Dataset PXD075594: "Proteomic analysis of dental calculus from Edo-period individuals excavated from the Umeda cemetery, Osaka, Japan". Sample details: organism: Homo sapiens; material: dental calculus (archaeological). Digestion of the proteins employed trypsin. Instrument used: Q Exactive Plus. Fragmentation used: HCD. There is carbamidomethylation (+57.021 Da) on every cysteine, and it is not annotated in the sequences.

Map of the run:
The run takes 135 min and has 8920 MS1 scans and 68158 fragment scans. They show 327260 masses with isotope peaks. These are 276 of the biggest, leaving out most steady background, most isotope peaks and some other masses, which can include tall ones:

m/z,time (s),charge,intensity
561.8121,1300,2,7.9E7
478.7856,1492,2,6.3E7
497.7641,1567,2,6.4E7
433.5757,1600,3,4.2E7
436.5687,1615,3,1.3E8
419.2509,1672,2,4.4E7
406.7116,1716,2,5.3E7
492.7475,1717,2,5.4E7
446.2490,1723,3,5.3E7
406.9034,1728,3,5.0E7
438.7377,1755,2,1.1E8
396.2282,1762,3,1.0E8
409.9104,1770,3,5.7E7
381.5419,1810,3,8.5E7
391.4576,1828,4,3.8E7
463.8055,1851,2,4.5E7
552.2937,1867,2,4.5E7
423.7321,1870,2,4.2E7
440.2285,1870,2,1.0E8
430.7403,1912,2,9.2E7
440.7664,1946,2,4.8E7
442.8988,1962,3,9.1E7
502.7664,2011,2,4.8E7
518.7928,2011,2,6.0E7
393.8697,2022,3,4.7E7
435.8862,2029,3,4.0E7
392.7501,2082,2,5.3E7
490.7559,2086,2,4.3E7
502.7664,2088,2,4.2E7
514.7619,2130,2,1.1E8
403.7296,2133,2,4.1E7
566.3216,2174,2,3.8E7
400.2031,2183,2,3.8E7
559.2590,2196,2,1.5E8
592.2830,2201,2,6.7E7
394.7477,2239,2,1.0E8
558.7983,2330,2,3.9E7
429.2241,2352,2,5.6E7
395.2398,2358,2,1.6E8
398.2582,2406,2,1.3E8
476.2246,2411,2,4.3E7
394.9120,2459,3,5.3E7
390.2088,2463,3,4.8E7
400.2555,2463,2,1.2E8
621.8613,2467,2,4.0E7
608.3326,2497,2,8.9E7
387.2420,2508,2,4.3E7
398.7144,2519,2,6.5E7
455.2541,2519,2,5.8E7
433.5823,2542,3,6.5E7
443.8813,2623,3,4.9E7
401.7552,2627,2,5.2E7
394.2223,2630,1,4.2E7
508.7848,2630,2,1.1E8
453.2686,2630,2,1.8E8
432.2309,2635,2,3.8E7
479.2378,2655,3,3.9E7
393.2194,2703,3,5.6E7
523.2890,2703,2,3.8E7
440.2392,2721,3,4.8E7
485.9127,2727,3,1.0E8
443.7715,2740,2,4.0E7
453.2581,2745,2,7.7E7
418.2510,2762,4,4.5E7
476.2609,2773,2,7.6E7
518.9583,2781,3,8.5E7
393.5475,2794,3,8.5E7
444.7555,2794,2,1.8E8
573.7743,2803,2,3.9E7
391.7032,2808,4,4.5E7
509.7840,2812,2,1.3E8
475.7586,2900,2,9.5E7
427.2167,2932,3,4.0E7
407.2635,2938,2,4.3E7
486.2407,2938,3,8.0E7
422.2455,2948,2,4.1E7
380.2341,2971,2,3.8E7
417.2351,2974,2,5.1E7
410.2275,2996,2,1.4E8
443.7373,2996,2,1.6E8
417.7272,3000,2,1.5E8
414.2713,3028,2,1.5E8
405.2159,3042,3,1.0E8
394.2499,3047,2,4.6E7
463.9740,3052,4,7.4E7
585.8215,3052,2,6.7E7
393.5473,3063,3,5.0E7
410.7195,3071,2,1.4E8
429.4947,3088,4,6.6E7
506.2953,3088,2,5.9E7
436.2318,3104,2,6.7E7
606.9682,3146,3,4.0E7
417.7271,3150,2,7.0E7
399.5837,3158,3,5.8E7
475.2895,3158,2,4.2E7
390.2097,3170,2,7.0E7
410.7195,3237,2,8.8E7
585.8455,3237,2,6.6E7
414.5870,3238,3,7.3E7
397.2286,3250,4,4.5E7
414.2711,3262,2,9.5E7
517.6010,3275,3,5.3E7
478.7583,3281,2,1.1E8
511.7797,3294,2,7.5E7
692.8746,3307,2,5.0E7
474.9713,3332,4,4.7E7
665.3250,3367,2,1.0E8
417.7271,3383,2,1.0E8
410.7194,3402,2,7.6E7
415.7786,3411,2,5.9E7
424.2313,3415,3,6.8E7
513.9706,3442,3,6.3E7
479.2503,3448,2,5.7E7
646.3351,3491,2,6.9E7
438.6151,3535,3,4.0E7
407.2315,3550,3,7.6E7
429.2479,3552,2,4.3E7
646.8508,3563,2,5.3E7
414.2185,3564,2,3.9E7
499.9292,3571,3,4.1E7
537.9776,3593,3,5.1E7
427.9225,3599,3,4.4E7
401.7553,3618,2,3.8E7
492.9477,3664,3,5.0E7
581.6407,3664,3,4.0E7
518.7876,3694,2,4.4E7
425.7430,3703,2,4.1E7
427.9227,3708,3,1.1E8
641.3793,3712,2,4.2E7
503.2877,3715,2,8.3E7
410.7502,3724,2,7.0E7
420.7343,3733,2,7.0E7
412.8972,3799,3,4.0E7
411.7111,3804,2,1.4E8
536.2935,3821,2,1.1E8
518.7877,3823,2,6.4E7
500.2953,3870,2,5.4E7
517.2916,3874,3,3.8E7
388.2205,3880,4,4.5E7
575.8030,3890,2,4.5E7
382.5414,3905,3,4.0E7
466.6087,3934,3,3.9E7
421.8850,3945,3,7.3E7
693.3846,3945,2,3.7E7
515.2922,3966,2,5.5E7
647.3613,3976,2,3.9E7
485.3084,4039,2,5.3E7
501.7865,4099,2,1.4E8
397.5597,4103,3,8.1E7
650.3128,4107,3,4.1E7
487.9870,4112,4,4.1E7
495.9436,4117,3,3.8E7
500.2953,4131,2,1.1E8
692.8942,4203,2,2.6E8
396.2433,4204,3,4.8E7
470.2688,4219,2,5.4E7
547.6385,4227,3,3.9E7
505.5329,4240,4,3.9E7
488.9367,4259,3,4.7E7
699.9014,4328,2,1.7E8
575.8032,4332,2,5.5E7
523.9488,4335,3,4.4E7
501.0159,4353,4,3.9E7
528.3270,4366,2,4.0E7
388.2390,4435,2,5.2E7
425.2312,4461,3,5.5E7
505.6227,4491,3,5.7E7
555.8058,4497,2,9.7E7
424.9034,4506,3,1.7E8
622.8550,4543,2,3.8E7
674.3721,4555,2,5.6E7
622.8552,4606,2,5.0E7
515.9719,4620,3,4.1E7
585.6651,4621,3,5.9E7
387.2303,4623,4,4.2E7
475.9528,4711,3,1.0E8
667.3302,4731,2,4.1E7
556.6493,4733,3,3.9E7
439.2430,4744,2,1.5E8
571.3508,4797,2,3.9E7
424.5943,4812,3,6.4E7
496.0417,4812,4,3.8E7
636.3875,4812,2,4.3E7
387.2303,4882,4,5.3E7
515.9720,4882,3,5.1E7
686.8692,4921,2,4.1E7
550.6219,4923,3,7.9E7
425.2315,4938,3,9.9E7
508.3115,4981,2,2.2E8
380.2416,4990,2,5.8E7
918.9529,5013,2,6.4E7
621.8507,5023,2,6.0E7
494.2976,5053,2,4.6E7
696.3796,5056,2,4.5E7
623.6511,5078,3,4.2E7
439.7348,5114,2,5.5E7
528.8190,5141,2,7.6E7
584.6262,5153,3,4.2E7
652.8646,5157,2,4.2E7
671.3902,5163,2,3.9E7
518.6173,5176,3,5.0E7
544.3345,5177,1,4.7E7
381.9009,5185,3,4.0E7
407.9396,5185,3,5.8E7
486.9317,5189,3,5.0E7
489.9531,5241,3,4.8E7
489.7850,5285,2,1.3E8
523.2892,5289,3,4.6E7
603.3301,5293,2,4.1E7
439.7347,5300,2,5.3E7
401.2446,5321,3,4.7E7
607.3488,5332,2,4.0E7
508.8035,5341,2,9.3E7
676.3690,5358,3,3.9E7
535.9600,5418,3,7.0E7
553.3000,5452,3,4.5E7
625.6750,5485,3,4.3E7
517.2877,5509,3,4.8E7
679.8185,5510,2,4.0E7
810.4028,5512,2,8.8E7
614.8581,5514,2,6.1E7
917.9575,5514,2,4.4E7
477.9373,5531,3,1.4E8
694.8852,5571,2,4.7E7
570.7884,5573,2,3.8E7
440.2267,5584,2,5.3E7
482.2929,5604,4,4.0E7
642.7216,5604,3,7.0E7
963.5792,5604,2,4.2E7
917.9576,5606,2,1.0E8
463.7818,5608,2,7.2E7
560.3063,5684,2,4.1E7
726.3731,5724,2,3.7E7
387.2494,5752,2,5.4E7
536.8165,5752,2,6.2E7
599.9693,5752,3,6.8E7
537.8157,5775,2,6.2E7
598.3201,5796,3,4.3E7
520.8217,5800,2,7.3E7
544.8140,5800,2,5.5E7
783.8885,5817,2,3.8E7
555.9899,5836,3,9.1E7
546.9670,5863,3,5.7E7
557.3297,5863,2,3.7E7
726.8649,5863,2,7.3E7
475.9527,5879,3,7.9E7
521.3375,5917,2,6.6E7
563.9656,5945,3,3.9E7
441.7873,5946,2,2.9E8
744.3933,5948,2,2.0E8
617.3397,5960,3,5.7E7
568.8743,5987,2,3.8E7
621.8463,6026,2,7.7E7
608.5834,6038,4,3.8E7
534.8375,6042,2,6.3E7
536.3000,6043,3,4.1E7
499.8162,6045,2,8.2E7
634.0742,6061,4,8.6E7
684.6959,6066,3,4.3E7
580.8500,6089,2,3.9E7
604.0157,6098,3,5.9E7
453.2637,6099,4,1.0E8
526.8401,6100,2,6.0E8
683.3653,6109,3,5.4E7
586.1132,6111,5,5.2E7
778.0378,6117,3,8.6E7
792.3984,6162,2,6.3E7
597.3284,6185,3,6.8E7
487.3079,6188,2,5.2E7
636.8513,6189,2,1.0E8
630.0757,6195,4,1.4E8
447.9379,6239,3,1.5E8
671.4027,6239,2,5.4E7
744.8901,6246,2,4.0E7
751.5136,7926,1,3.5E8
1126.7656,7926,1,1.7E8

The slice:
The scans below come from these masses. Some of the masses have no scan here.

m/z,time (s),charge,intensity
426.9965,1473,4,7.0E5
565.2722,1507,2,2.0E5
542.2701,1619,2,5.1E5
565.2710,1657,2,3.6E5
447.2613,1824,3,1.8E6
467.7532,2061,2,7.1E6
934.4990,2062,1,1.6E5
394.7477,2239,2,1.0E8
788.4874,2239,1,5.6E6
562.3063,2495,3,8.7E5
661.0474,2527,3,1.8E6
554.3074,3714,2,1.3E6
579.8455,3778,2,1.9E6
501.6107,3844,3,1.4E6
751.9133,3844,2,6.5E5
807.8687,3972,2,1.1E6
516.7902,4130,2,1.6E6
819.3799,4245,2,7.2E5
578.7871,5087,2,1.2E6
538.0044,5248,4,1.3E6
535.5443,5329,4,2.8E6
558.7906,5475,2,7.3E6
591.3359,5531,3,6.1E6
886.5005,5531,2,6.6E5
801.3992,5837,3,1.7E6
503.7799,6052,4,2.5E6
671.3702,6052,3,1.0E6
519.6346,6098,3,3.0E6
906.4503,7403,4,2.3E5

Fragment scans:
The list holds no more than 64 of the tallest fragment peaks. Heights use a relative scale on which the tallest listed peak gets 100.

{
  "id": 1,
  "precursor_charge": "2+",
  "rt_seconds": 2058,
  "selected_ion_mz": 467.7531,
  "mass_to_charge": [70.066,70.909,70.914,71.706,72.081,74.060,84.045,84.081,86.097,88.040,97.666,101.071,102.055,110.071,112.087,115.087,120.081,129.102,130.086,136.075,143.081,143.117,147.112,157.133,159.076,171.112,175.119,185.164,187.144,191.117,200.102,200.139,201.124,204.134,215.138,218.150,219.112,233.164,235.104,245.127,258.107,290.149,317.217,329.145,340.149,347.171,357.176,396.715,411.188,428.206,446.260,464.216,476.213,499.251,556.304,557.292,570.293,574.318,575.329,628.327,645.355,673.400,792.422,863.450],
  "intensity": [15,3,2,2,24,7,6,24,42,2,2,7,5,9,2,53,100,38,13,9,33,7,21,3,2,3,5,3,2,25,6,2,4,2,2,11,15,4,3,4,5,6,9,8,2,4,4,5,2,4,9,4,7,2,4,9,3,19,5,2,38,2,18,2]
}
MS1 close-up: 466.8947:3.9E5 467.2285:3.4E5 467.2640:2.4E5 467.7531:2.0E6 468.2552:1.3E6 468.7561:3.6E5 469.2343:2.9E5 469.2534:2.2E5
Peptide matches:
- AAFAQEVAK (prob. 99%)
Peak labels: 147.11 (y1+ +K), 218.15 (y2+ +A), 317.22 (y3+ +V), 446.26 (y4+ +E), 574.32 (y5+ +Q), 645.36 (y6+ +A), 792.42 (y7+ +F), 396.72 (y7++), 143.08 (b2+ +AA), 290.15 (b3+ +F), 129.10 (y1-H2O+), 130.09 (y1-NH3+), 200.14 (y2-H2O+), 201.12 (y2-NH3+), 556.30 (y5-H2O+), 557.29 (y5-NH3+), 628.33 (y6-NH3+), 115.09 (a2+), 143.12 (VA-CO internal), 171.11 (VA internal), 191.12 (AF-CO internal), 200.10 (AQ internal), 219.11 (AF internal), 258.11 (QE internal), 329.15 (AQE internal), 347.17 (FAQ internal), 357.18 (QEV internal), 476.21 (FAQE internal), 72.08 (Imm-V), 84.05 (Imm-E-H2O), 84.08 (Imm-K-NH3), 101.07 (Imm-Q), 102.06 (Imm-E), 120.08 (Imm-F)

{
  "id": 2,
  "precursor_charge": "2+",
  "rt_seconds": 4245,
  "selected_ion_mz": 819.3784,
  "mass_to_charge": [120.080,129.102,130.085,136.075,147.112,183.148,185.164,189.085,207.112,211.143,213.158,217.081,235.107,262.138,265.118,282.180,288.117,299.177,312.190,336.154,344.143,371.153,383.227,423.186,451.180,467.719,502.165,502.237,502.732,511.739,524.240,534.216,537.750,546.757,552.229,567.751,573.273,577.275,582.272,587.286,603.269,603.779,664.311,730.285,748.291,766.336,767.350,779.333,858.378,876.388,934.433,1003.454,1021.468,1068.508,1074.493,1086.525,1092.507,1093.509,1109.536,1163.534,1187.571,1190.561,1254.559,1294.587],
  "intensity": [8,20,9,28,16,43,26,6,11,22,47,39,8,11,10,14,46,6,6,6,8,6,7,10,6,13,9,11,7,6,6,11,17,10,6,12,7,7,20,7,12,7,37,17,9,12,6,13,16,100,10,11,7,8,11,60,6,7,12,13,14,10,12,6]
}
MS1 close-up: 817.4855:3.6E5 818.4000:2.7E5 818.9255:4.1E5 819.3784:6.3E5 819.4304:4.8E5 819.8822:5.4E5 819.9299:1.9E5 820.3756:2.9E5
Peptide matches:
- TDAYTPLPN[Deamidated]SSDLDK (prob. 99%)
Peak labels: 147.11 (y1+ +K), 262.14 (y2+ +D), 577.28 (y5+ +SDL), 664.31 (y6+ +S), 779.33 (y7+ +N[Deamidated]), 876.39 (y8+ +P), 1086.53 (y10+ +PL), 1187.57 (y11+ +T), 217.08 (b2+ +TD), 288.12 (b3+ +A), 451.18 (b4+ +Y), 552.23 (b5+ +T), 129.10 (y1-H2O+), 130.09 (y1-NH3+), 858.38 (y8-H2O+), 1068.51 (y10-H2O+), 534.22 (b5-H2O+), 189.09 (a2+), 423.19 (a4+), 183.15 (PL-CO internal), 207.11 (AY-CO internal), 211.14 (PL internal), 235.11 (AY internal), 265.12 (YT internal), 312.19 (TPL internal), 336.15 (AYT internal), 344.14 (DLD internal), 136.08 (Imm-Y)

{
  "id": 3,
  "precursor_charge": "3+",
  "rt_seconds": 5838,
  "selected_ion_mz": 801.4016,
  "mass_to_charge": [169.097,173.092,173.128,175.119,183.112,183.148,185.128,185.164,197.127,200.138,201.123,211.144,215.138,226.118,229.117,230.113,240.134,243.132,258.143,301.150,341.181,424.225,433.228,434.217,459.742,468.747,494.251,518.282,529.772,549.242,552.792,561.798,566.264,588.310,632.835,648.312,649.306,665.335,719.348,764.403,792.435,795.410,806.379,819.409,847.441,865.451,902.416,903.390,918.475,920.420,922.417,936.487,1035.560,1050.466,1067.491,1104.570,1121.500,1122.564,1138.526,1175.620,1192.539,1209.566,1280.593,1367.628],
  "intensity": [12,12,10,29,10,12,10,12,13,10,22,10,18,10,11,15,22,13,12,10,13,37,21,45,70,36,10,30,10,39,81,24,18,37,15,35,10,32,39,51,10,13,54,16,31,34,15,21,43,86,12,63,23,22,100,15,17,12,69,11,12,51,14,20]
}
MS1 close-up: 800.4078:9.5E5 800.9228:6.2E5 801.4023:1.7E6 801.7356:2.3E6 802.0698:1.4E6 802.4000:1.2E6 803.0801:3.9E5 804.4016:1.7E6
Peptide matches:
- TGGAHAAVVTAVSAAAFNSAVN[Deamidated]CVR (prob. 99%)
Peak labels: 175.12 (y1+ +R), 434.22 (y3+ +CV), 549.24 (y4+ +N[Deamidated]), 648.31 (y5+ +V), 719.35 (y6+ +A), 806.38 (y7+ +S), 920.42 (y8+ +N), 1067.49 (y9+ +F), 1138.53 (y10+ +A), 1209.57 (y11+ +A), 1280.59 (y12+ +A), 1367.63 (y13+ +S), 1122.56 (y23++), 566.26 (b7+), 665.34 (b8+ +V), 764.40 (b9+ +V), 865.45 (b10+ +T), 433.23 (b10++), 936.49 (b11+ +A), 468.75 (b11++), 1035.56 (b12+ +V), 518.28 (b12++), 561.80 (b13++ +S), 632.84 (b15++ +AA), 902.42 (y8-H2O+), 903.39 (y8-NH3+), 1050.47 (y9-NH3+), 1121.50 (y10-NH3+), 1192.54 (y11-NH3+), 847.44 (b10-H2O+), 424.23 (b10-H2O++), 918.48 (b11-H2O+), 459.74 (b11-H2O++), 1104.57 (b13-H2O+), 552.79 (b13-H2O++), 1175.62 (b14-H2O+), 588.31 (b14-H2O++), 173.09 (TA internal), 173.13 (VT-CO internal), 183.11 (VT-H2O internal), 201.12 (VT internal), 230.11 (SAA internal), 240.13 (AVS-H2O internal), 258.14 (AVS internal), 301.15 (SAAA internal)

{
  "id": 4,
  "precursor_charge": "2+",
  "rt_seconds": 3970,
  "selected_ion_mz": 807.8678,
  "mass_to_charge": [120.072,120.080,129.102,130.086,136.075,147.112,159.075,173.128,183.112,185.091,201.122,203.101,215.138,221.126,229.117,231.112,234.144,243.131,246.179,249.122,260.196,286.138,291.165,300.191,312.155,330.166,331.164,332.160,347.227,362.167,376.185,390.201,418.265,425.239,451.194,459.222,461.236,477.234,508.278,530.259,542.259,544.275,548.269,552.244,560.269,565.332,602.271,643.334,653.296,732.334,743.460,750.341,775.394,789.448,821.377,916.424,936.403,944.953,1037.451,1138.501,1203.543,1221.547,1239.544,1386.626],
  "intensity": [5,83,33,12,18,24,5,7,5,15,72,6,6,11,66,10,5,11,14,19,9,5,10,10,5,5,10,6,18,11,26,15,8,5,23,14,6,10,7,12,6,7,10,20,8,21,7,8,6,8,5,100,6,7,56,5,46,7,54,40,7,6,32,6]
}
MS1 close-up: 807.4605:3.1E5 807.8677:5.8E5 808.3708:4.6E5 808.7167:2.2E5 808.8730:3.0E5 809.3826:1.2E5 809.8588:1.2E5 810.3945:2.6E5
Peptide matches:
- DLFTTTDAPTTCGSK (prob. 99%)
Peak labels: 147.11 (y1+ +K), 234.14 (y2+ +S), 291.17 (y3+ +G), 451.19 (y4+ +C), 552.24 (y5+ +T), 653.30 (y6+ +T), 750.34 (y7+ +P), 821.38 (y8+ +A), 936.40 (y9+ +D), 1037.45 (y10+ +T), 1138.50 (y11+ +T), 1239.54 (y12+ +T), 1386.63 (y13+ +F), 229.12 (b2+ +DL), 376.19 (b3+ +F), 477.23 (b4+ +T), 129.10 (y1-H2O+), 130.09 (y1-NH3+), 732.33 (y7-H2O+), 1221.55 (y12-H2O+), 459.22 (b4-H2O+), 560.27 (b5-H2O+), 201.12 (a2+), 185.09 (TT-H2O internal), 203.10 (TT internal), 221.13 (FT-CO internal), 231.11 (FT-H2O internal), 249.12 (FT internal), 120.08 (Imm-F)

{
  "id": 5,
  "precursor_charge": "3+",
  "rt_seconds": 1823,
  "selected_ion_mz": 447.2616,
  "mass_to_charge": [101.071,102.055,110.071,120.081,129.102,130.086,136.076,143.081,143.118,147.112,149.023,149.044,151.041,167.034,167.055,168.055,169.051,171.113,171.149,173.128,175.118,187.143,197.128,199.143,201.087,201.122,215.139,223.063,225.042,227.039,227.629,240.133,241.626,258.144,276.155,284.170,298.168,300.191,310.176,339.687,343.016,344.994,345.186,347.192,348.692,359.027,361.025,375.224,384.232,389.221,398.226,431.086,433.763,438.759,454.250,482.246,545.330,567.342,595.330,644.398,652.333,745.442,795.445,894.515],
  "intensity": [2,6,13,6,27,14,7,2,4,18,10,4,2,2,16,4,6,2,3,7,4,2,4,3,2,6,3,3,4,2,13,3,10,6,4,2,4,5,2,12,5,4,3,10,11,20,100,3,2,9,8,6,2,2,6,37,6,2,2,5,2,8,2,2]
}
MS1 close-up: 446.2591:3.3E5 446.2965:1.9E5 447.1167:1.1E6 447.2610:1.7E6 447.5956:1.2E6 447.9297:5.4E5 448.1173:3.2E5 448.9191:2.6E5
Peptide matches:
- RTSHITVVVAEK (prob. 99%)
Peak labels: 147.11 (y1+ +K), 276.16 (y2+ +E), 347.19 (y3+ +A), 545.33 (y5+ +VV), 644.40 (y6+ +V), 745.44 (y7+ +T), 345.19 (b3+ +RTS), 482.25 (b4+ +H), 241.63 (b4++), 595.33 (b5+ +I), 298.17 (b5++), 348.69 (b6++ +T), 795.45 (b7+ +V), 398.23 (b7++), 894.52 (b8+ +V), 129.10 (y1-H2O+), 130.09 (y1-NH3+), 258.14 (y2-H2O+), 339.69 (b6-H2O++), 389.22 (b7-H2O++), 438.76 (b8-H2O++), 454.25 (a4+), 300.19 (TVV internal), 102.06 (Imm-E), 110.07 (Imm-H)

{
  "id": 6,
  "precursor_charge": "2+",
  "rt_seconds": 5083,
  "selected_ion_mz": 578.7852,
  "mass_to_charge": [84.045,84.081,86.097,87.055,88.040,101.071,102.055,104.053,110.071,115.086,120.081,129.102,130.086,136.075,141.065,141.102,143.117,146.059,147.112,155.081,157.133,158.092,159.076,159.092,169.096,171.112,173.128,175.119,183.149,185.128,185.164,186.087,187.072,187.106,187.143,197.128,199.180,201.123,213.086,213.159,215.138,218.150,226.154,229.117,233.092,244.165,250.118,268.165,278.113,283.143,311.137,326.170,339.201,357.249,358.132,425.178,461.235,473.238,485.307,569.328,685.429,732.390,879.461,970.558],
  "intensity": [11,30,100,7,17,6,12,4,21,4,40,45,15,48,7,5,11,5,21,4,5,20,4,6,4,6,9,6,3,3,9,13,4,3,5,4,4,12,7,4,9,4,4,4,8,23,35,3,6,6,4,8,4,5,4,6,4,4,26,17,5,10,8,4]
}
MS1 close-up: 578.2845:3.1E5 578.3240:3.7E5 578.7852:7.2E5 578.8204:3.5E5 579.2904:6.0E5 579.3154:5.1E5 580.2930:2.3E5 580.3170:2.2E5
Peptide matches:
- NYFYPDLPK (prob. 80%)
- none of these (prob. 20%)
Peak labels: 147.11 (y1+ +K), 244.17 (y2+ +P), 357.25 (y3+ +L), 569.33 (y5+ +PD), 732.39 (y6+ +Y), 879.46 (y7+ +F), 278.11 (b2+ +NY), 425.18 (b3+ +F), 129.10 (y1-H2O+), 130.09 (y1-NH3+), 226.15 (y2-H2O+), 87.06 (a1+), 250.12 (a2+), 201.12 (DL-CO internal), 213.09 (PD internal), 229.12 (DL internal), 283.14 (YF-CO internal), 311.14 (YF internal), 326.17 (PDL internal), 84.08 (Imm-K-NH3), 86.10 (Imm-L/I), 88.04 (Imm-D), 120.08 (Imm-F), 136.08 (Imm-Y)

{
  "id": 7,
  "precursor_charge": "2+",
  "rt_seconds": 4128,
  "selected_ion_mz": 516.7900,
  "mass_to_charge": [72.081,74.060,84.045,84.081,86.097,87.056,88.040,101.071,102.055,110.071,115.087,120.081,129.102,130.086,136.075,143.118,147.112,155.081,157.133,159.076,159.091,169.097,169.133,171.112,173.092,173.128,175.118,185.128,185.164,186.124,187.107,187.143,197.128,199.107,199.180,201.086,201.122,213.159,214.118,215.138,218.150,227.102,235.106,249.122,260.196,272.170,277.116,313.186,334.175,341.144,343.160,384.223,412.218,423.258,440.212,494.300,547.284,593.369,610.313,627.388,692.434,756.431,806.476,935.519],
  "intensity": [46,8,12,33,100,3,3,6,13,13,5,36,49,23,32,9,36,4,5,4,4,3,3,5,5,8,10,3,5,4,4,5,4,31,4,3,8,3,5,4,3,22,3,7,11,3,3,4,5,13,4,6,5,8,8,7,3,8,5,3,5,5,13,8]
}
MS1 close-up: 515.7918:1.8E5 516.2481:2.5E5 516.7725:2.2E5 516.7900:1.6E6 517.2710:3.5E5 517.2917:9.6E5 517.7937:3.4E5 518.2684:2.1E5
Peptide matches:
- PENVVAYLK (prob. 99%)
Peak labels: 147.11 (y1+ +K), 260.20 (y2+ +L), 423.26 (y3+ +Y), 494.30 (y4+ +A), 593.37 (y5+ +V), 692.43 (y6+ +V), 806.48 (y7+ +N), 935.52 (y8+ +E), 227.10 (b2+ +PE), 341.14 (b3+ +N), 440.21 (b4+ +V), 610.31 (b6+ +VA), 129.10 (y1-H2O+), 130.09 (y1-NH3+), 199.11 (a2+), 412.22 (a4+), 143.12 (VA-CO internal), 171.11 (VA internal), 186.12 (NV-CO internal), 214.12 (NV internal), 235.11 (AY internal), 313.19 (NVV internal), 334.18 (VAY internal), 343.16 (ENV internal), 384.22 (NVVA internal), 72.08 (Imm-V), 84.05 (Imm-E-H2O), 84.08 (Imm-K-NH3), 86.10 (Imm-L/I), 87.06 (Imm-N), 102.06 (Imm-E), 136.08 (Imm-Y)

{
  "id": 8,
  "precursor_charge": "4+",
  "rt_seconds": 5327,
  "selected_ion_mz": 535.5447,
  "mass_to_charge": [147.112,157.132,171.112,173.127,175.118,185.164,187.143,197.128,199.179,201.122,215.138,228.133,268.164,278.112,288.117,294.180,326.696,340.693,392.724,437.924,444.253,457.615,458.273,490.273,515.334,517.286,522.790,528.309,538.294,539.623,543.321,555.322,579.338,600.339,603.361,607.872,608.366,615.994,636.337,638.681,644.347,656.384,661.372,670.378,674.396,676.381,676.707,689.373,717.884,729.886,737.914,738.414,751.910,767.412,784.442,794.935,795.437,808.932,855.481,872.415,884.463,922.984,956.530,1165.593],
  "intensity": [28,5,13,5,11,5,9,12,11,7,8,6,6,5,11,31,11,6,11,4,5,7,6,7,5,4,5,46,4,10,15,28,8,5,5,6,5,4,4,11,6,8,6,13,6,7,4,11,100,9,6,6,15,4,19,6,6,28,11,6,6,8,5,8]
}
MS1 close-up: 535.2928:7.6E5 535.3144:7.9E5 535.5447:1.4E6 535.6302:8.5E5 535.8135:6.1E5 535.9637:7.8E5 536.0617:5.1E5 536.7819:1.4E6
Peptide matches:
- SSRLVHGGLRYLYNLDFK as its M+1 isotope (prob. 90%)
Peak labels: 147.11 (y1+ +K), 294.18 (y2+ +F), 636.34 (y5+ +NLD), 729.89 (y12++), 444.25 (b4+), 543.32 (b5+ +V), 340.69 (b6++ +H), 670.38 (b12++), 751.91 (b13++ +Y), 808.93 (b14++ +N), 539.62 (b14+++), 922.98 (b16++ +LD), 661.37 (b12-H2O++), 228.13 (GGL internal), 490.27 (GLRY internal)

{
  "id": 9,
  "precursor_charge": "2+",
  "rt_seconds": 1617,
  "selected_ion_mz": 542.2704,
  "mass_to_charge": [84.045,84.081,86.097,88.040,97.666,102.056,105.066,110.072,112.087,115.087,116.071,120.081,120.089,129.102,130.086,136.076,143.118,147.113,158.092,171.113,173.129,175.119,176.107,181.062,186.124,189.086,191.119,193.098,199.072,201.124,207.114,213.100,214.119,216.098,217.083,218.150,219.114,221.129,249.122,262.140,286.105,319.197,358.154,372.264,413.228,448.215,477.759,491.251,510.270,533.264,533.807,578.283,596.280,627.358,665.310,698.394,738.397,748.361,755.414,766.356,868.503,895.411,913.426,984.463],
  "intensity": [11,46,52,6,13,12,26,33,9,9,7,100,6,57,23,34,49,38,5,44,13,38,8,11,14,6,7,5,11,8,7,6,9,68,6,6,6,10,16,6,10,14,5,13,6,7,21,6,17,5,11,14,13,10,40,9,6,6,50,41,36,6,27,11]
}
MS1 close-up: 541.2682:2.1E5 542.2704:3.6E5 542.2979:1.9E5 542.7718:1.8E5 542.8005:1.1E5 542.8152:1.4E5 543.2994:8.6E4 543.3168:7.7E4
Peptide matches:
- VAFTSSGDTAK (prob. 99%)
Peak labels: 147.11 (y1+ +K), 218.15 (y2+ +A), 319.20 (y3+ +T), 491.25 (y5+ +GD), 578.28 (y6+ +S), 665.31 (y7+ +S), 766.36 (y8+ +T), 913.43 (y9+ +F), 984.46 (y10+ +A), 171.11 (b2+ +VA), 129.10 (y1-H2O+), 130.09 (y1-NH3+), 201.12 (y2-NH3+), 895.41 (y9-H2O+), 448.22 (y9-H2O++), 143.12 (a2+), 533.26 (prec-H2O++), 84.08 (Imm-K-NH3), 88.04 (Imm-D), 120.08 (Imm-F)

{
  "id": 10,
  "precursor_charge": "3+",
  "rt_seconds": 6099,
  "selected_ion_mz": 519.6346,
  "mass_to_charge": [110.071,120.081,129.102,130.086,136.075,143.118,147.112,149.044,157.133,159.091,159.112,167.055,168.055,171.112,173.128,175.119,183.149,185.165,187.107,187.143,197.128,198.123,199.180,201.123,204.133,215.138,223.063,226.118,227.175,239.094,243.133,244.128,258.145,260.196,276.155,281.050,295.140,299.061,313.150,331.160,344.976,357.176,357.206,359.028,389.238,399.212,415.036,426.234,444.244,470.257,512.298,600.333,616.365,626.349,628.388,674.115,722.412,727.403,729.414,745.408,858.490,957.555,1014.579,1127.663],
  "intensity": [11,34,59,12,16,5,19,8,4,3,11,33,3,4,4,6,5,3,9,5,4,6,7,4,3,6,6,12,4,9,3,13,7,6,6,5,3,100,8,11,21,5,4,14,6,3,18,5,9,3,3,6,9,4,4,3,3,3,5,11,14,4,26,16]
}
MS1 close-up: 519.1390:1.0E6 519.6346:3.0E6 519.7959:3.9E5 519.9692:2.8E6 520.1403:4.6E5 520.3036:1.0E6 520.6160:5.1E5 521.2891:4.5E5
Peptide matches:
- VSDKIGVIENLLEK (prob. 99%)
Peak labels: 147.11 (y1+ +K), 276.16 (y2+ +E), 389.24 (y3+ +L), 616.37 (y5+ +NL), 745.41 (y6+ +E), 858.49 (y7+ +I), 957.56 (y8+ +V), 1014.58 (y9+ +G), 1127.66 (y10+ +I), 628.39 (y11++ +K), 729.41 (y13++ +SD), 187.11 (b2+ +VS), 600.33 (b6+), 129.10 (y1-H2O+), 130.09 (y1-NH3+), 258.15 (y2-H2O+), 727.40 (y6-H2O+), 159.11 (a2+), 313.15 (SDK-H2O internal), 331.16 (SDK internal), 357.18 (IEN internal), 444.24 (SDKI internal), 470.26 (IENL internal)

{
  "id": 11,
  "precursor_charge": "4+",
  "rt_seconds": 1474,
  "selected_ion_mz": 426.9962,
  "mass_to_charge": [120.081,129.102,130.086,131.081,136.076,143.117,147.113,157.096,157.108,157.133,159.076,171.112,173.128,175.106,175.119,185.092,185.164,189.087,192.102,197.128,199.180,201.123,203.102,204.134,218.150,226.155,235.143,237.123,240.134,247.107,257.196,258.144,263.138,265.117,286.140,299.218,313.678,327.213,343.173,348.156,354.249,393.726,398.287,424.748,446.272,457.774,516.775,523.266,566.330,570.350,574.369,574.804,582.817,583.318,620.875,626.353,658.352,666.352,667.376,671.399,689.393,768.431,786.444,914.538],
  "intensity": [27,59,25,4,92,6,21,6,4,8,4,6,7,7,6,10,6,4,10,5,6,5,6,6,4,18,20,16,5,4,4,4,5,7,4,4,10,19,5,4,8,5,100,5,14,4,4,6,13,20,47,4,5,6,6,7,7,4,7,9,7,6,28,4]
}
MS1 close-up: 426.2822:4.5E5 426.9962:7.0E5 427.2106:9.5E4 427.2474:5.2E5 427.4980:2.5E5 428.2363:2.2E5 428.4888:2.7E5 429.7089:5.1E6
Peptide matches:
- VYTTTPKKPN[Deamidated]SALRK (prob. 99%)
Peak labels: 147.11 (y1+ +K), 574.37 (y5+), 689.39 (y6+ +N[Deamidated]), 786.44 (y7+ +P), 393.73 (y7++), 914.54 (y8+ +K), 457.77 (y8++), 570.35 (y10++ +PK), 620.88 (y11++ +T), 671.40 (y12++ +T), 263.14 (b2+ +VY), 129.10 (y1-H2O+), 130.09 (y1-NH3+), 398.29 (y3-H2O+), 768.43 (y7-H2O+), 235.14 (a2+), 354.25 (PKK internal), 566.33 (PKKPN[Deamidated] internal), 136.08 (Imm-Y)

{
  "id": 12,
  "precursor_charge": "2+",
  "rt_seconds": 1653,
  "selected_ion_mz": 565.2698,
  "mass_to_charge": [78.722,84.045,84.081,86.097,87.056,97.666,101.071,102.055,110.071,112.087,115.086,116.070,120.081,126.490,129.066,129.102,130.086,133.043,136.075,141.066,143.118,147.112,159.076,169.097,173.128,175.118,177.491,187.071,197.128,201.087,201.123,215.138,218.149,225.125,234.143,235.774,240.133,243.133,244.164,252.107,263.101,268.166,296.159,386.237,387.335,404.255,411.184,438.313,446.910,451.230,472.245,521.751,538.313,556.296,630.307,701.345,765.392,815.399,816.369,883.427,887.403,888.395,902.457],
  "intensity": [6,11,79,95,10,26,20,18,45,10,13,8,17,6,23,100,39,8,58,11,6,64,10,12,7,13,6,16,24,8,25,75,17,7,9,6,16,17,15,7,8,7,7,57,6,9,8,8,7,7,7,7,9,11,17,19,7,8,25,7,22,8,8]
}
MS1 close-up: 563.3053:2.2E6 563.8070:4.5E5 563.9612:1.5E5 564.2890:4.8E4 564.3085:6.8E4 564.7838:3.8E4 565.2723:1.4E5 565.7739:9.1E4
Peptide matches:
- EIADAEDPAAK (prob. 95%)
Peak labels: 147.11 (y1+ +K), 218.15 (y2+ +A), 386.24 (y4+ +PA), 630.31 (y6+ +ED), 701.35 (y7+ +A), 816.37 (y8+ +D), 887.40 (y9+ +A), 243.13 (b2+ +EI), 129.10 (y1-H2O+), 130.09 (y1-NH3+), 201.12 (y2-NH3+), 225.13 (b2-H2O+), 296.16 (b3-H2O+), 411.18 (b4-H2O+), 102.06 (a1+), 215.14 (a2+), 159.08 (AD-CO internal), 169.10 (PA internal), 187.07 (AD internal), 201.09 (AE internal), 240.13 (PAA internal), 84.05 (Imm-E-H2O), 84.08 (Imm-K-NH3), 86.10 (Imm-L/I)

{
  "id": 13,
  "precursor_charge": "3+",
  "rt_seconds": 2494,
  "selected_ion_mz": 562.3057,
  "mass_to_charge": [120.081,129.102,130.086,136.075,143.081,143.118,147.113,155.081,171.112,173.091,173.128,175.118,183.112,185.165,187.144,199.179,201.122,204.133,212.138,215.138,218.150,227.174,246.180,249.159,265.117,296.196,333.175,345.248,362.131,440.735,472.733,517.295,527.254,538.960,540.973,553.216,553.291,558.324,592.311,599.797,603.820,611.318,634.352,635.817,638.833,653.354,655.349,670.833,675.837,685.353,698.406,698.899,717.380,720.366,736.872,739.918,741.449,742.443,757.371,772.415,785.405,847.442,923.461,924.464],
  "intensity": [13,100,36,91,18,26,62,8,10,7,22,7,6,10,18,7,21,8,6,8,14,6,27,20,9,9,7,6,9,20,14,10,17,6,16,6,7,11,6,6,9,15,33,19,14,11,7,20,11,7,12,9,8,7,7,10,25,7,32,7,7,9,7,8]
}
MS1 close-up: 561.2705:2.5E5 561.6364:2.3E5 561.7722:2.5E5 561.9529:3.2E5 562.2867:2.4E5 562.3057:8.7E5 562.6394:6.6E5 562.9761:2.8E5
Peptide matches:
- AAM[Oxidation]KPRTGDGPLEVVK (prob. 99%)
Peak labels: 147.11 (y1+ +K), 246.18 (y2+ +V), 345.25 (y3+ +V), 173.13 (y3++), 741.45 (y7+), 634.35 (y12++), 143.08 (b2+ +AA), 772.42 (b7+), 472.73 (b9++ +GD), 670.83 (b13++), 720.37 (b14++ +V), 129.10 (y1-H2O+), 130.09 (y1-NH3+), 653.35 (b6-H2O+), 540.97 (prec-CH4SO+++), 527.25 (PRTGD internal)

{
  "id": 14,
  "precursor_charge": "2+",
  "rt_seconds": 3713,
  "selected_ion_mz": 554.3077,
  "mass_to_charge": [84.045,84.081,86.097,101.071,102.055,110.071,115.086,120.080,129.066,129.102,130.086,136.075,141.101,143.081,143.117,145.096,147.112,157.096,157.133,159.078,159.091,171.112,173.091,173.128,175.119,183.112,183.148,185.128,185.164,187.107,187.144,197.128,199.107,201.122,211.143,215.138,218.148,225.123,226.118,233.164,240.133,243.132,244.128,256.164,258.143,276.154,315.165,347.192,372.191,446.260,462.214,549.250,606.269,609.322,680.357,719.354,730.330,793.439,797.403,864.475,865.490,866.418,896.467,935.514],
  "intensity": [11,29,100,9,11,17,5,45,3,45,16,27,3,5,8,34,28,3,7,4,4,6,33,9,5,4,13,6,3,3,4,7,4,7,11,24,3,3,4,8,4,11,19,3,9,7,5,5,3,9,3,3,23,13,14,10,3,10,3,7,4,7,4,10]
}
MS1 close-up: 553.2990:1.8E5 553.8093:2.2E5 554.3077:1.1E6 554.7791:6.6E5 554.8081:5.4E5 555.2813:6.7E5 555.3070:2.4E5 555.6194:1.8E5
Peptide matches:
- TAAALAYGLEK (prob. 99%)
Peak labels: 147.11 (y1+ +K), 276.15 (y2+ +E), 446.26 (y4+ +GL), 609.32 (y5+ +Y), 680.36 (y6+ +A), 793.44 (y7+ +L), 864.48 (y8+ +A), 935.51 (y9+ +A), 173.09 (b2+ +TA), 244.13 (b3+ +A), 315.17 (b4+ +A), 129.10 (y1-H2O+), 130.09 (y1-NH3+), 258.14 (y2-H2O+), 226.12 (b3-H2O+), 145.10 (a2+), 115.09 (AA-CO internal), 143.08 (AA internal), 143.12 (GL-CO internal), 157.13 (AL-CO internal), 171.11 (GL internal), 185.13 (AL internal), 215.14 (LE-CO internal), 225.12 (LE-H2O internal), 243.13 (LE internal), 256.16 (AAL internal), 84.05 (Imm-E-H2O), 84.08 (Imm-K-NH3), 86.10 (Imm-L/I), 102.06 (Imm-E), 136.08 (Imm-Y)

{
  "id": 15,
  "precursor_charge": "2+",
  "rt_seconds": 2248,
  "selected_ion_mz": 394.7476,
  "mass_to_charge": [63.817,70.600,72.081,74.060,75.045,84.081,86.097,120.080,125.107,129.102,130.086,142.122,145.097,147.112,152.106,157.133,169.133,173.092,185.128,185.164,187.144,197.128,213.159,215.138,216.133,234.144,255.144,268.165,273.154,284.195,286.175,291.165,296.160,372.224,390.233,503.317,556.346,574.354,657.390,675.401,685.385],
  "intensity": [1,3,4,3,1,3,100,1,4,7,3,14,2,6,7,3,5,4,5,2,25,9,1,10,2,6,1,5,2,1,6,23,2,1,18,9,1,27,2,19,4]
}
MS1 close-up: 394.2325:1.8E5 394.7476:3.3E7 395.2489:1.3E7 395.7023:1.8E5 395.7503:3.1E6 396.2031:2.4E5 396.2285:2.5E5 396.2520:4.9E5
Peptide matches:
- LTALVGSK (prob. 99%)
Peak labels: 147.11 (y1+ +K), 234.14 (y2+ +S), 291.17 (y3+ +G), 390.23 (y4+ +V), 503.32 (y5+ +L), 574.35 (y6+ +A), 675.40 (y7+ +T), 215.14 (b2+ +LT), 286.18 (b3+ +A), 129.10 (y1-H2O+), 130.09 (y1-NH3+), 216.13 (y2-H2O+), 273.15 (y3-H2O+), 372.22 (y4-H2O+), 556.35 (y6-H2O+), 657.39 (y7-H2O+), 197.13 (b2-H2O+), 268.17 (b3-H2O+), 187.14 (a2+), 145.10 (TA-CO internal), 157.13 (AL-CO internal), 173.09 (TA internal), 185.13 (AL internal), 185.16 (LV-CO internal), 213.16 (LV internal), 284.20 (ALV internal), 72.08 (Imm-V), 74.06 (Imm-T), 84.08 (Imm-K-NH3), 86.10 (Imm-L/I)

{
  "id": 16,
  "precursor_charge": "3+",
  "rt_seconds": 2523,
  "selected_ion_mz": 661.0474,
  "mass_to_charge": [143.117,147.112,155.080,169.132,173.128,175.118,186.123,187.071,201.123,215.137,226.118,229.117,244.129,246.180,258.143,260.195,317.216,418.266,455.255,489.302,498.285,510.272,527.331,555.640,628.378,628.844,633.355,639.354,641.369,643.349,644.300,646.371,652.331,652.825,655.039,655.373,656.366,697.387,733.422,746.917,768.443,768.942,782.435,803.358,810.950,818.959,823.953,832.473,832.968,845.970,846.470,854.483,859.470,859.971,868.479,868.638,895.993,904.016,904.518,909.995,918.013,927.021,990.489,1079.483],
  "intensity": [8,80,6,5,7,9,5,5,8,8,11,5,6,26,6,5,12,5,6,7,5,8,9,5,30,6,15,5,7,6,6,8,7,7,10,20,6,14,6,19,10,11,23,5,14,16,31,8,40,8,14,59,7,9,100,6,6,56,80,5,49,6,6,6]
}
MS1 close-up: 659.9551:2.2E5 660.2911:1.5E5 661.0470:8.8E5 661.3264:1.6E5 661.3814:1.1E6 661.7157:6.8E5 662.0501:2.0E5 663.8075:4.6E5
Peptide matches:
- RVTGLTPQQQRQVATAVK (prob. 98%)
Peak labels: 147.11 (y1+ +K), 246.18 (y2+ +V), 317.22 (y3+ +A), 418.27 (y4+ +T), 489.30 (y5+ +A), 527.33 (b5+), 628.38 (b6+ +T), 633.36 (b11++), 697.39 (b12++ +Q), 746.92 (b13++ +V), 782.44 (b14++ +A), 832.97 (b15++ +T), 868.48 (b16++ +A), 918.01 (b17++ +V), 201.12 (y4-NH3++), 854.48 (y16-H2O++), 904.02 (y17-H2O++), 904.52 (y17-NH3++), 823.95 (b15-H2O++), 859.47 (b16-H2O++), 859.97 (b16-NH3++), 655.04 (prec-H2O+++), 655.37 (prec-NH3+++), 215.14 (LT internal), 226.12 (PQ internal), 244.13 (ATA internal), 258.14 (VTG internal)

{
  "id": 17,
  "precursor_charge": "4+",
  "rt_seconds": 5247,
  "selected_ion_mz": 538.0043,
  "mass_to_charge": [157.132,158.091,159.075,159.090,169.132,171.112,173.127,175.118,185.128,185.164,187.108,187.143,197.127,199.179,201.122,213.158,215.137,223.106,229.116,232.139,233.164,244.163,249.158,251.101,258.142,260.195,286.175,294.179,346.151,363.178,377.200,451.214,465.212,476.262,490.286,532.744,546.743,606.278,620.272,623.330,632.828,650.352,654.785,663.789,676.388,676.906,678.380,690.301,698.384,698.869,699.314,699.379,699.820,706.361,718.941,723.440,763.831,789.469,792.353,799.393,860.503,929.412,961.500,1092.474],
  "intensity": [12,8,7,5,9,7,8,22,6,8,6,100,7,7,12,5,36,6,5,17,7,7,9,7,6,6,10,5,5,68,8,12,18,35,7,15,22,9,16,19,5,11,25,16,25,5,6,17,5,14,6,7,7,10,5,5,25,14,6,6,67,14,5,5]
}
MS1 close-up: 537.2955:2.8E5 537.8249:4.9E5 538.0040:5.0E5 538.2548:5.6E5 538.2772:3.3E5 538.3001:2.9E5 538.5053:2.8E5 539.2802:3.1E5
Peptide matches:
- YSAGRQEHYFSAEFLMGR (prob. 99%)
Peak labels: 175.12 (y1+ +R), 232.14 (y2+ +G), 363.18 (y3+ +M), 476.26 (y4+ +L), 623.33 (y5+ +F), 251.10 (b2+ +YS), 792.35 (b7+), 929.41 (b8+ +H), 465.21 (b8++), 1092.47 (b9+ +Y), 546.74 (b9++), 620.27 (b10++ +F), 663.79 (b11++ +S), 699.31 (b12++ +A), 763.83 (b13++ +E), 158.09 (y1-NH3+), 346.15 (y3-NH3+), 654.79 (b11-H2O++), 690.30 (b12-H2O++), 223.11 (a2+), 699.82 (b12++ isotope)

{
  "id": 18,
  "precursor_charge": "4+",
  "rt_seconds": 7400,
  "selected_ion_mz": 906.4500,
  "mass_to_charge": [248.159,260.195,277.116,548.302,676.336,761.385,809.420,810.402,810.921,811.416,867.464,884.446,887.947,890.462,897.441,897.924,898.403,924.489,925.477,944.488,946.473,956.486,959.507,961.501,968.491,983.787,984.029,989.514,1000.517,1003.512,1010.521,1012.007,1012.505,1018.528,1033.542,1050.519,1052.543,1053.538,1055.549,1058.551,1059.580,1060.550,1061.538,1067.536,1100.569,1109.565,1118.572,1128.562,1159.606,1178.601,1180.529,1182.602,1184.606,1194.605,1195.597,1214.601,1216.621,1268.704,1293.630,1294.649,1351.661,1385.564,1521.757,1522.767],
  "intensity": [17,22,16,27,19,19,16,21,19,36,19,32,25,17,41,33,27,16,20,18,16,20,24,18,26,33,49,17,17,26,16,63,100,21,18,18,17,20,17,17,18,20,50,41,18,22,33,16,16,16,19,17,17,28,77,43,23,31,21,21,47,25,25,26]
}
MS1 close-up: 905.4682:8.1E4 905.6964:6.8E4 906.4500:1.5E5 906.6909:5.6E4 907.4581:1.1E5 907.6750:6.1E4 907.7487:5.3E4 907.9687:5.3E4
Peptide matches: no confident match

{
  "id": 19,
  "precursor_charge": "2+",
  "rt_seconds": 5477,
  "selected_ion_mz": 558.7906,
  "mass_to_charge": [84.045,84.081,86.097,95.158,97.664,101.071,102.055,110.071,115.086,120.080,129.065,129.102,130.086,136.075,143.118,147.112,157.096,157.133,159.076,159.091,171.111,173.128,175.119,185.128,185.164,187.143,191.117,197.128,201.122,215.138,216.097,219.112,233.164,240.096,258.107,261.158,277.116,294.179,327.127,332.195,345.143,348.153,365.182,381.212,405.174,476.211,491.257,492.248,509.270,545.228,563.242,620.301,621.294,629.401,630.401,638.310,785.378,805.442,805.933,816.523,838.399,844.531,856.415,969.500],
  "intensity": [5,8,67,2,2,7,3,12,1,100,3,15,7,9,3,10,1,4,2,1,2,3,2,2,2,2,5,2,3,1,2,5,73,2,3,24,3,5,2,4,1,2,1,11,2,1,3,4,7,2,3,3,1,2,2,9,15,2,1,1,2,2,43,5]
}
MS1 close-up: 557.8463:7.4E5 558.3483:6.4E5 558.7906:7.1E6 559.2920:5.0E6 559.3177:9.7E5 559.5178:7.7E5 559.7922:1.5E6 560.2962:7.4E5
Peptide matches: not identified

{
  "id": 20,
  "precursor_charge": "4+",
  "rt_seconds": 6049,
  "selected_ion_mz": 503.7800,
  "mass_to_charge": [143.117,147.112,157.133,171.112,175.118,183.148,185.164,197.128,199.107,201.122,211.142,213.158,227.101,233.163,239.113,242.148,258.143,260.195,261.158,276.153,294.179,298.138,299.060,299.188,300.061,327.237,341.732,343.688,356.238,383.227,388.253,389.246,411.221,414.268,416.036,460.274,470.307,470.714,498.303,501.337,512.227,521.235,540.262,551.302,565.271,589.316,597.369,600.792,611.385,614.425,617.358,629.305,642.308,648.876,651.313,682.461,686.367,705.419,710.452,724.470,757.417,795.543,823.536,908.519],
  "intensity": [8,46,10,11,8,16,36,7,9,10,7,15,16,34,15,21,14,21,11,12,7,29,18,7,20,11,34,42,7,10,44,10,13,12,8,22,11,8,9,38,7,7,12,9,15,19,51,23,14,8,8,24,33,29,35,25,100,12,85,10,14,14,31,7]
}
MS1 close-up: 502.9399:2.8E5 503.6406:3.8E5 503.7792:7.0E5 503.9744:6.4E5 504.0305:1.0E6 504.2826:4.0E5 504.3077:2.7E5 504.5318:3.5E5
Peptide matches:
- FITHMLDRDATPLLGAIK (prob. 99%)
Peak labels: 147.11 (y1+ +K), 260.20 (y2+ +I), 388.25 (y4+ +GA), 501.34 (y5+ +L), 614.43 (y6+ +L), 356.24 (y7++ +P), 757.42 (y14++), 261.16 (b2+ +FI), 565.27 (b9++), 600.79 (b10++ +A), 651.31 (b11++ +T), 642.31 (b11-H2O++), 233.16 (a2+), 242.15 (LGA internal), 383.23 (ATPL internal)

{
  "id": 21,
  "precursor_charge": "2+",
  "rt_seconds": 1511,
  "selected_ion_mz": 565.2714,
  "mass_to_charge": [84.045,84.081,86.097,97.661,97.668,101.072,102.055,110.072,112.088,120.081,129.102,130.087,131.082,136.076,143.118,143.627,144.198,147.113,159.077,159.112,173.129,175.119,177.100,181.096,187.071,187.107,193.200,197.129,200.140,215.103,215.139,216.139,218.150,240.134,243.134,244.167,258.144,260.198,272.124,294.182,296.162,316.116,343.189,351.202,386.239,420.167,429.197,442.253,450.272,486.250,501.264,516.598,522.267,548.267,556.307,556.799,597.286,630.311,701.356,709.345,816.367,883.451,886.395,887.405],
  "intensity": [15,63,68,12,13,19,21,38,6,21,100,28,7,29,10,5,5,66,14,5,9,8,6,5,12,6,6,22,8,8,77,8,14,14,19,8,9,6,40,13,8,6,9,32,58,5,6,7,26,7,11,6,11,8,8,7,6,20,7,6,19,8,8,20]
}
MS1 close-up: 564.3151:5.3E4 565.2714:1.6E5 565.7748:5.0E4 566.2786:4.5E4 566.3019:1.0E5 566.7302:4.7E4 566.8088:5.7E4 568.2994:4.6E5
The same precursor as scan 12, but 2 min earlier. Recurring here: scan 12's b2+, y1+, y2+, y4+, y6+, y7+, y8+ and y9+.
Peptide matches:
- EIADAEDPAAK (prob. 99%)
Peak labels: 147.11 (y1+ +K), 218.15 (y2+ +A), 386.24 (y4+ +PA), 501.26 (y5+ +D), 630.31 (y6+ +E), 701.36 (y7+ +A), 816.37 (y8+ +D), 887.41 (y9+ +A), 243.13 (b2+ +EI), 429.20 (b4+ +AD), 129.10 (y1-H2O+), 130.09 (y1-NH3+), 200.14 (y2-H2O+), 296.16 (b3-H2O+), 102.06 (a1+), 215.14 (a2+), 240.13 (PAA internal), 316.12 (DAE internal), 84.05 (Imm-E-H2O), 84.08 (Imm-K-NH3), 86.10 (Imm-L/I)

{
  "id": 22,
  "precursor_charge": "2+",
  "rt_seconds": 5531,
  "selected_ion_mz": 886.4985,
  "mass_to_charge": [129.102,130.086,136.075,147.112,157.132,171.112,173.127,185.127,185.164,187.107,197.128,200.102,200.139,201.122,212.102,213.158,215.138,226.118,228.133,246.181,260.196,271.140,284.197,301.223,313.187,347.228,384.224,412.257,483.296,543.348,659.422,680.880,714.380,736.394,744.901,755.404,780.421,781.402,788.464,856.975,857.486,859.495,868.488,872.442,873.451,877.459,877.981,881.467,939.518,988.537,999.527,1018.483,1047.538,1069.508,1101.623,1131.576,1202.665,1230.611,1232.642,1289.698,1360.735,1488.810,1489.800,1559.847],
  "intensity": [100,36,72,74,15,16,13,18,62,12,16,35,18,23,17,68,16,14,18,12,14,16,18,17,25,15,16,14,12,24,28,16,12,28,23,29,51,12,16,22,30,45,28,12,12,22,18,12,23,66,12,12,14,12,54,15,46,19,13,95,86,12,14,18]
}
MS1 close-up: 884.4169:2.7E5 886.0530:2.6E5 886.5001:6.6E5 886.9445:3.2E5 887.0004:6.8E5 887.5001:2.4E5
Peptide matches:
- VLAQASTLEAEVRGSLK (prob. 99%)
Peak labels: 147.11 (y1+ +K), 260.20 (y2+ +L), 347.23 (y3+ +S), 659.42 (y6+ +VRG), 788.46 (y7+ +E), 859.50 (y8+ +A), 988.54 (y9+ +E), 1101.62 (y10+ +L), 1202.67 (y11+ +T), 1289.70 (y12+ +S), 1360.74 (y13+ +A), 680.88 (y13++), 1488.81 (y14+ +Q), 744.90 (y14++), 1559.85 (y15+ +A), 780.42 (y15++), 213.16 (b2+ +VL), 284.20 (b3+ +A), 412.26 (b4+ +Q), 483.30 (b5+ +A), 129.10 (y1-H2O+), 130.09 (y1-NH3+), 736.39 (y14-NH3++), 185.16 (a2+), 877.98 (prec-NH3++), 157.13 (LA-CO internal), 173.13 (SL-CO internal), 185.13 (LA internal), 197.13 (TL-H2O internal), 200.10 (AQ internal), 201.12 (SL internal), 215.14 (TL internal), 271.14 (AQA internal), 313.19 (LAQ internal), 384.22 (LAQA internal)

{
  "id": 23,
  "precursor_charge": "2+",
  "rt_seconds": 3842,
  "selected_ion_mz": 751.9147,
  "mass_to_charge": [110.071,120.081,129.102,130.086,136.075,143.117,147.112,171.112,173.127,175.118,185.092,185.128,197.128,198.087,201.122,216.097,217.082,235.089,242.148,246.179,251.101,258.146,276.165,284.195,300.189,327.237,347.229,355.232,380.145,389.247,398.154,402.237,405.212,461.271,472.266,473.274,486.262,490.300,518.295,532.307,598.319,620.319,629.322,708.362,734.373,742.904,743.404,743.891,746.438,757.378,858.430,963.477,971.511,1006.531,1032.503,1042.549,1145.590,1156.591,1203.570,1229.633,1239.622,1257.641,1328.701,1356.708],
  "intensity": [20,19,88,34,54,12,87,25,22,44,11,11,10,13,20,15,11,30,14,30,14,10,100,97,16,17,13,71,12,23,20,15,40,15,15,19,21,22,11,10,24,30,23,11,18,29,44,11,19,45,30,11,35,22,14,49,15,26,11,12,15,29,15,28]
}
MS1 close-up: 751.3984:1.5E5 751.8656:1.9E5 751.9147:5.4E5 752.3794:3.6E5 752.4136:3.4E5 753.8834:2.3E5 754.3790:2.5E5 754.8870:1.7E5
Peptide matches:
- SLERGVDTLANTVK (prob. 99%)
Peak labels: 147.11 (y1+ +K), 246.18 (y2+ +V), 347.23 (y3+ +T), 461.27 (y4+ +N), 532.31 (y5+ +A), 746.44 (y7+ +TL), 201.12 (b2+ +SL), 486.26 (b4+ +ER), 757.38 (b7+ +GVD), 858.43 (b8+ +T), 971.51 (b9+ +L), 1042.55 (b10+ +A), 1156.59 (b11+ +N), 1257.64 (b12+ +T), 629.32 (b12++), 1356.71 (b13+ +V), 129.10 (y1-H2O+), 130.09 (y1-NH3+), 1239.62 (b12-H2O+), 620.32 (b12-H2O++), 173.13 (a2+), 742.90 (prec-H2O++), 743.40 (prec-H2O++ isotope)

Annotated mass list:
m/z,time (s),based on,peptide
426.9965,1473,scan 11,VYTTTPKKPN[Deamidated]SALRK
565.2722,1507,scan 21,EIADAEDPAAK
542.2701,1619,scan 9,VAFTSSGDTAK
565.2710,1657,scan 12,EIADAEDPAAK
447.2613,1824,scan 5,RTSHITVVVAEK
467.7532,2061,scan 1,AAFAQEVAK
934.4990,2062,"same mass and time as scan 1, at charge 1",AAFAQEVAK
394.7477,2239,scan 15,LTALVGSK
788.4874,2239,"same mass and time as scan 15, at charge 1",LTALVGSK
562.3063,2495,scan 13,AAM[Oxidation]KPRTGDGPLEVVK
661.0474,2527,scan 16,RVTGLTPQQQRQVATAVK
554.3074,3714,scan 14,TAAALAYGLEK
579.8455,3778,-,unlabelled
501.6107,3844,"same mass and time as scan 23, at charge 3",SLERGVDTLANTVK
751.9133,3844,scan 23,SLERGVDTLANTVK
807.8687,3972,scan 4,DLFTTTDAPTTCGSK
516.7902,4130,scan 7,PENVVAYLK
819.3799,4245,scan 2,TDAYTPLPN[Deamidated]SSDLDK
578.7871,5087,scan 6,NYFYPDLPK (uncertain)
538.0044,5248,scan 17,YSAGRQEHYFSAEFLMGR
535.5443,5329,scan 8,SSRLVHGGLRYLYNLDFK as its M+1 isotope
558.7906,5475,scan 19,unlabelled
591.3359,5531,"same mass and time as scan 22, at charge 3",VLAQASTLEAEVRGSLK
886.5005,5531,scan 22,VLAQASTLEAEVRGSLK
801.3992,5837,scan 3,TGGAHAAVVTAVSAAAFNSAVN[Deamidated]CVR
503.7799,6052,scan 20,FITHMLDRDATPLLGAIK
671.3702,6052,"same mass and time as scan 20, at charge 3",FITHMLDRDATPLLGAIK
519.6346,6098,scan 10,VSDKIGVIENLLEK
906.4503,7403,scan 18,unlabelled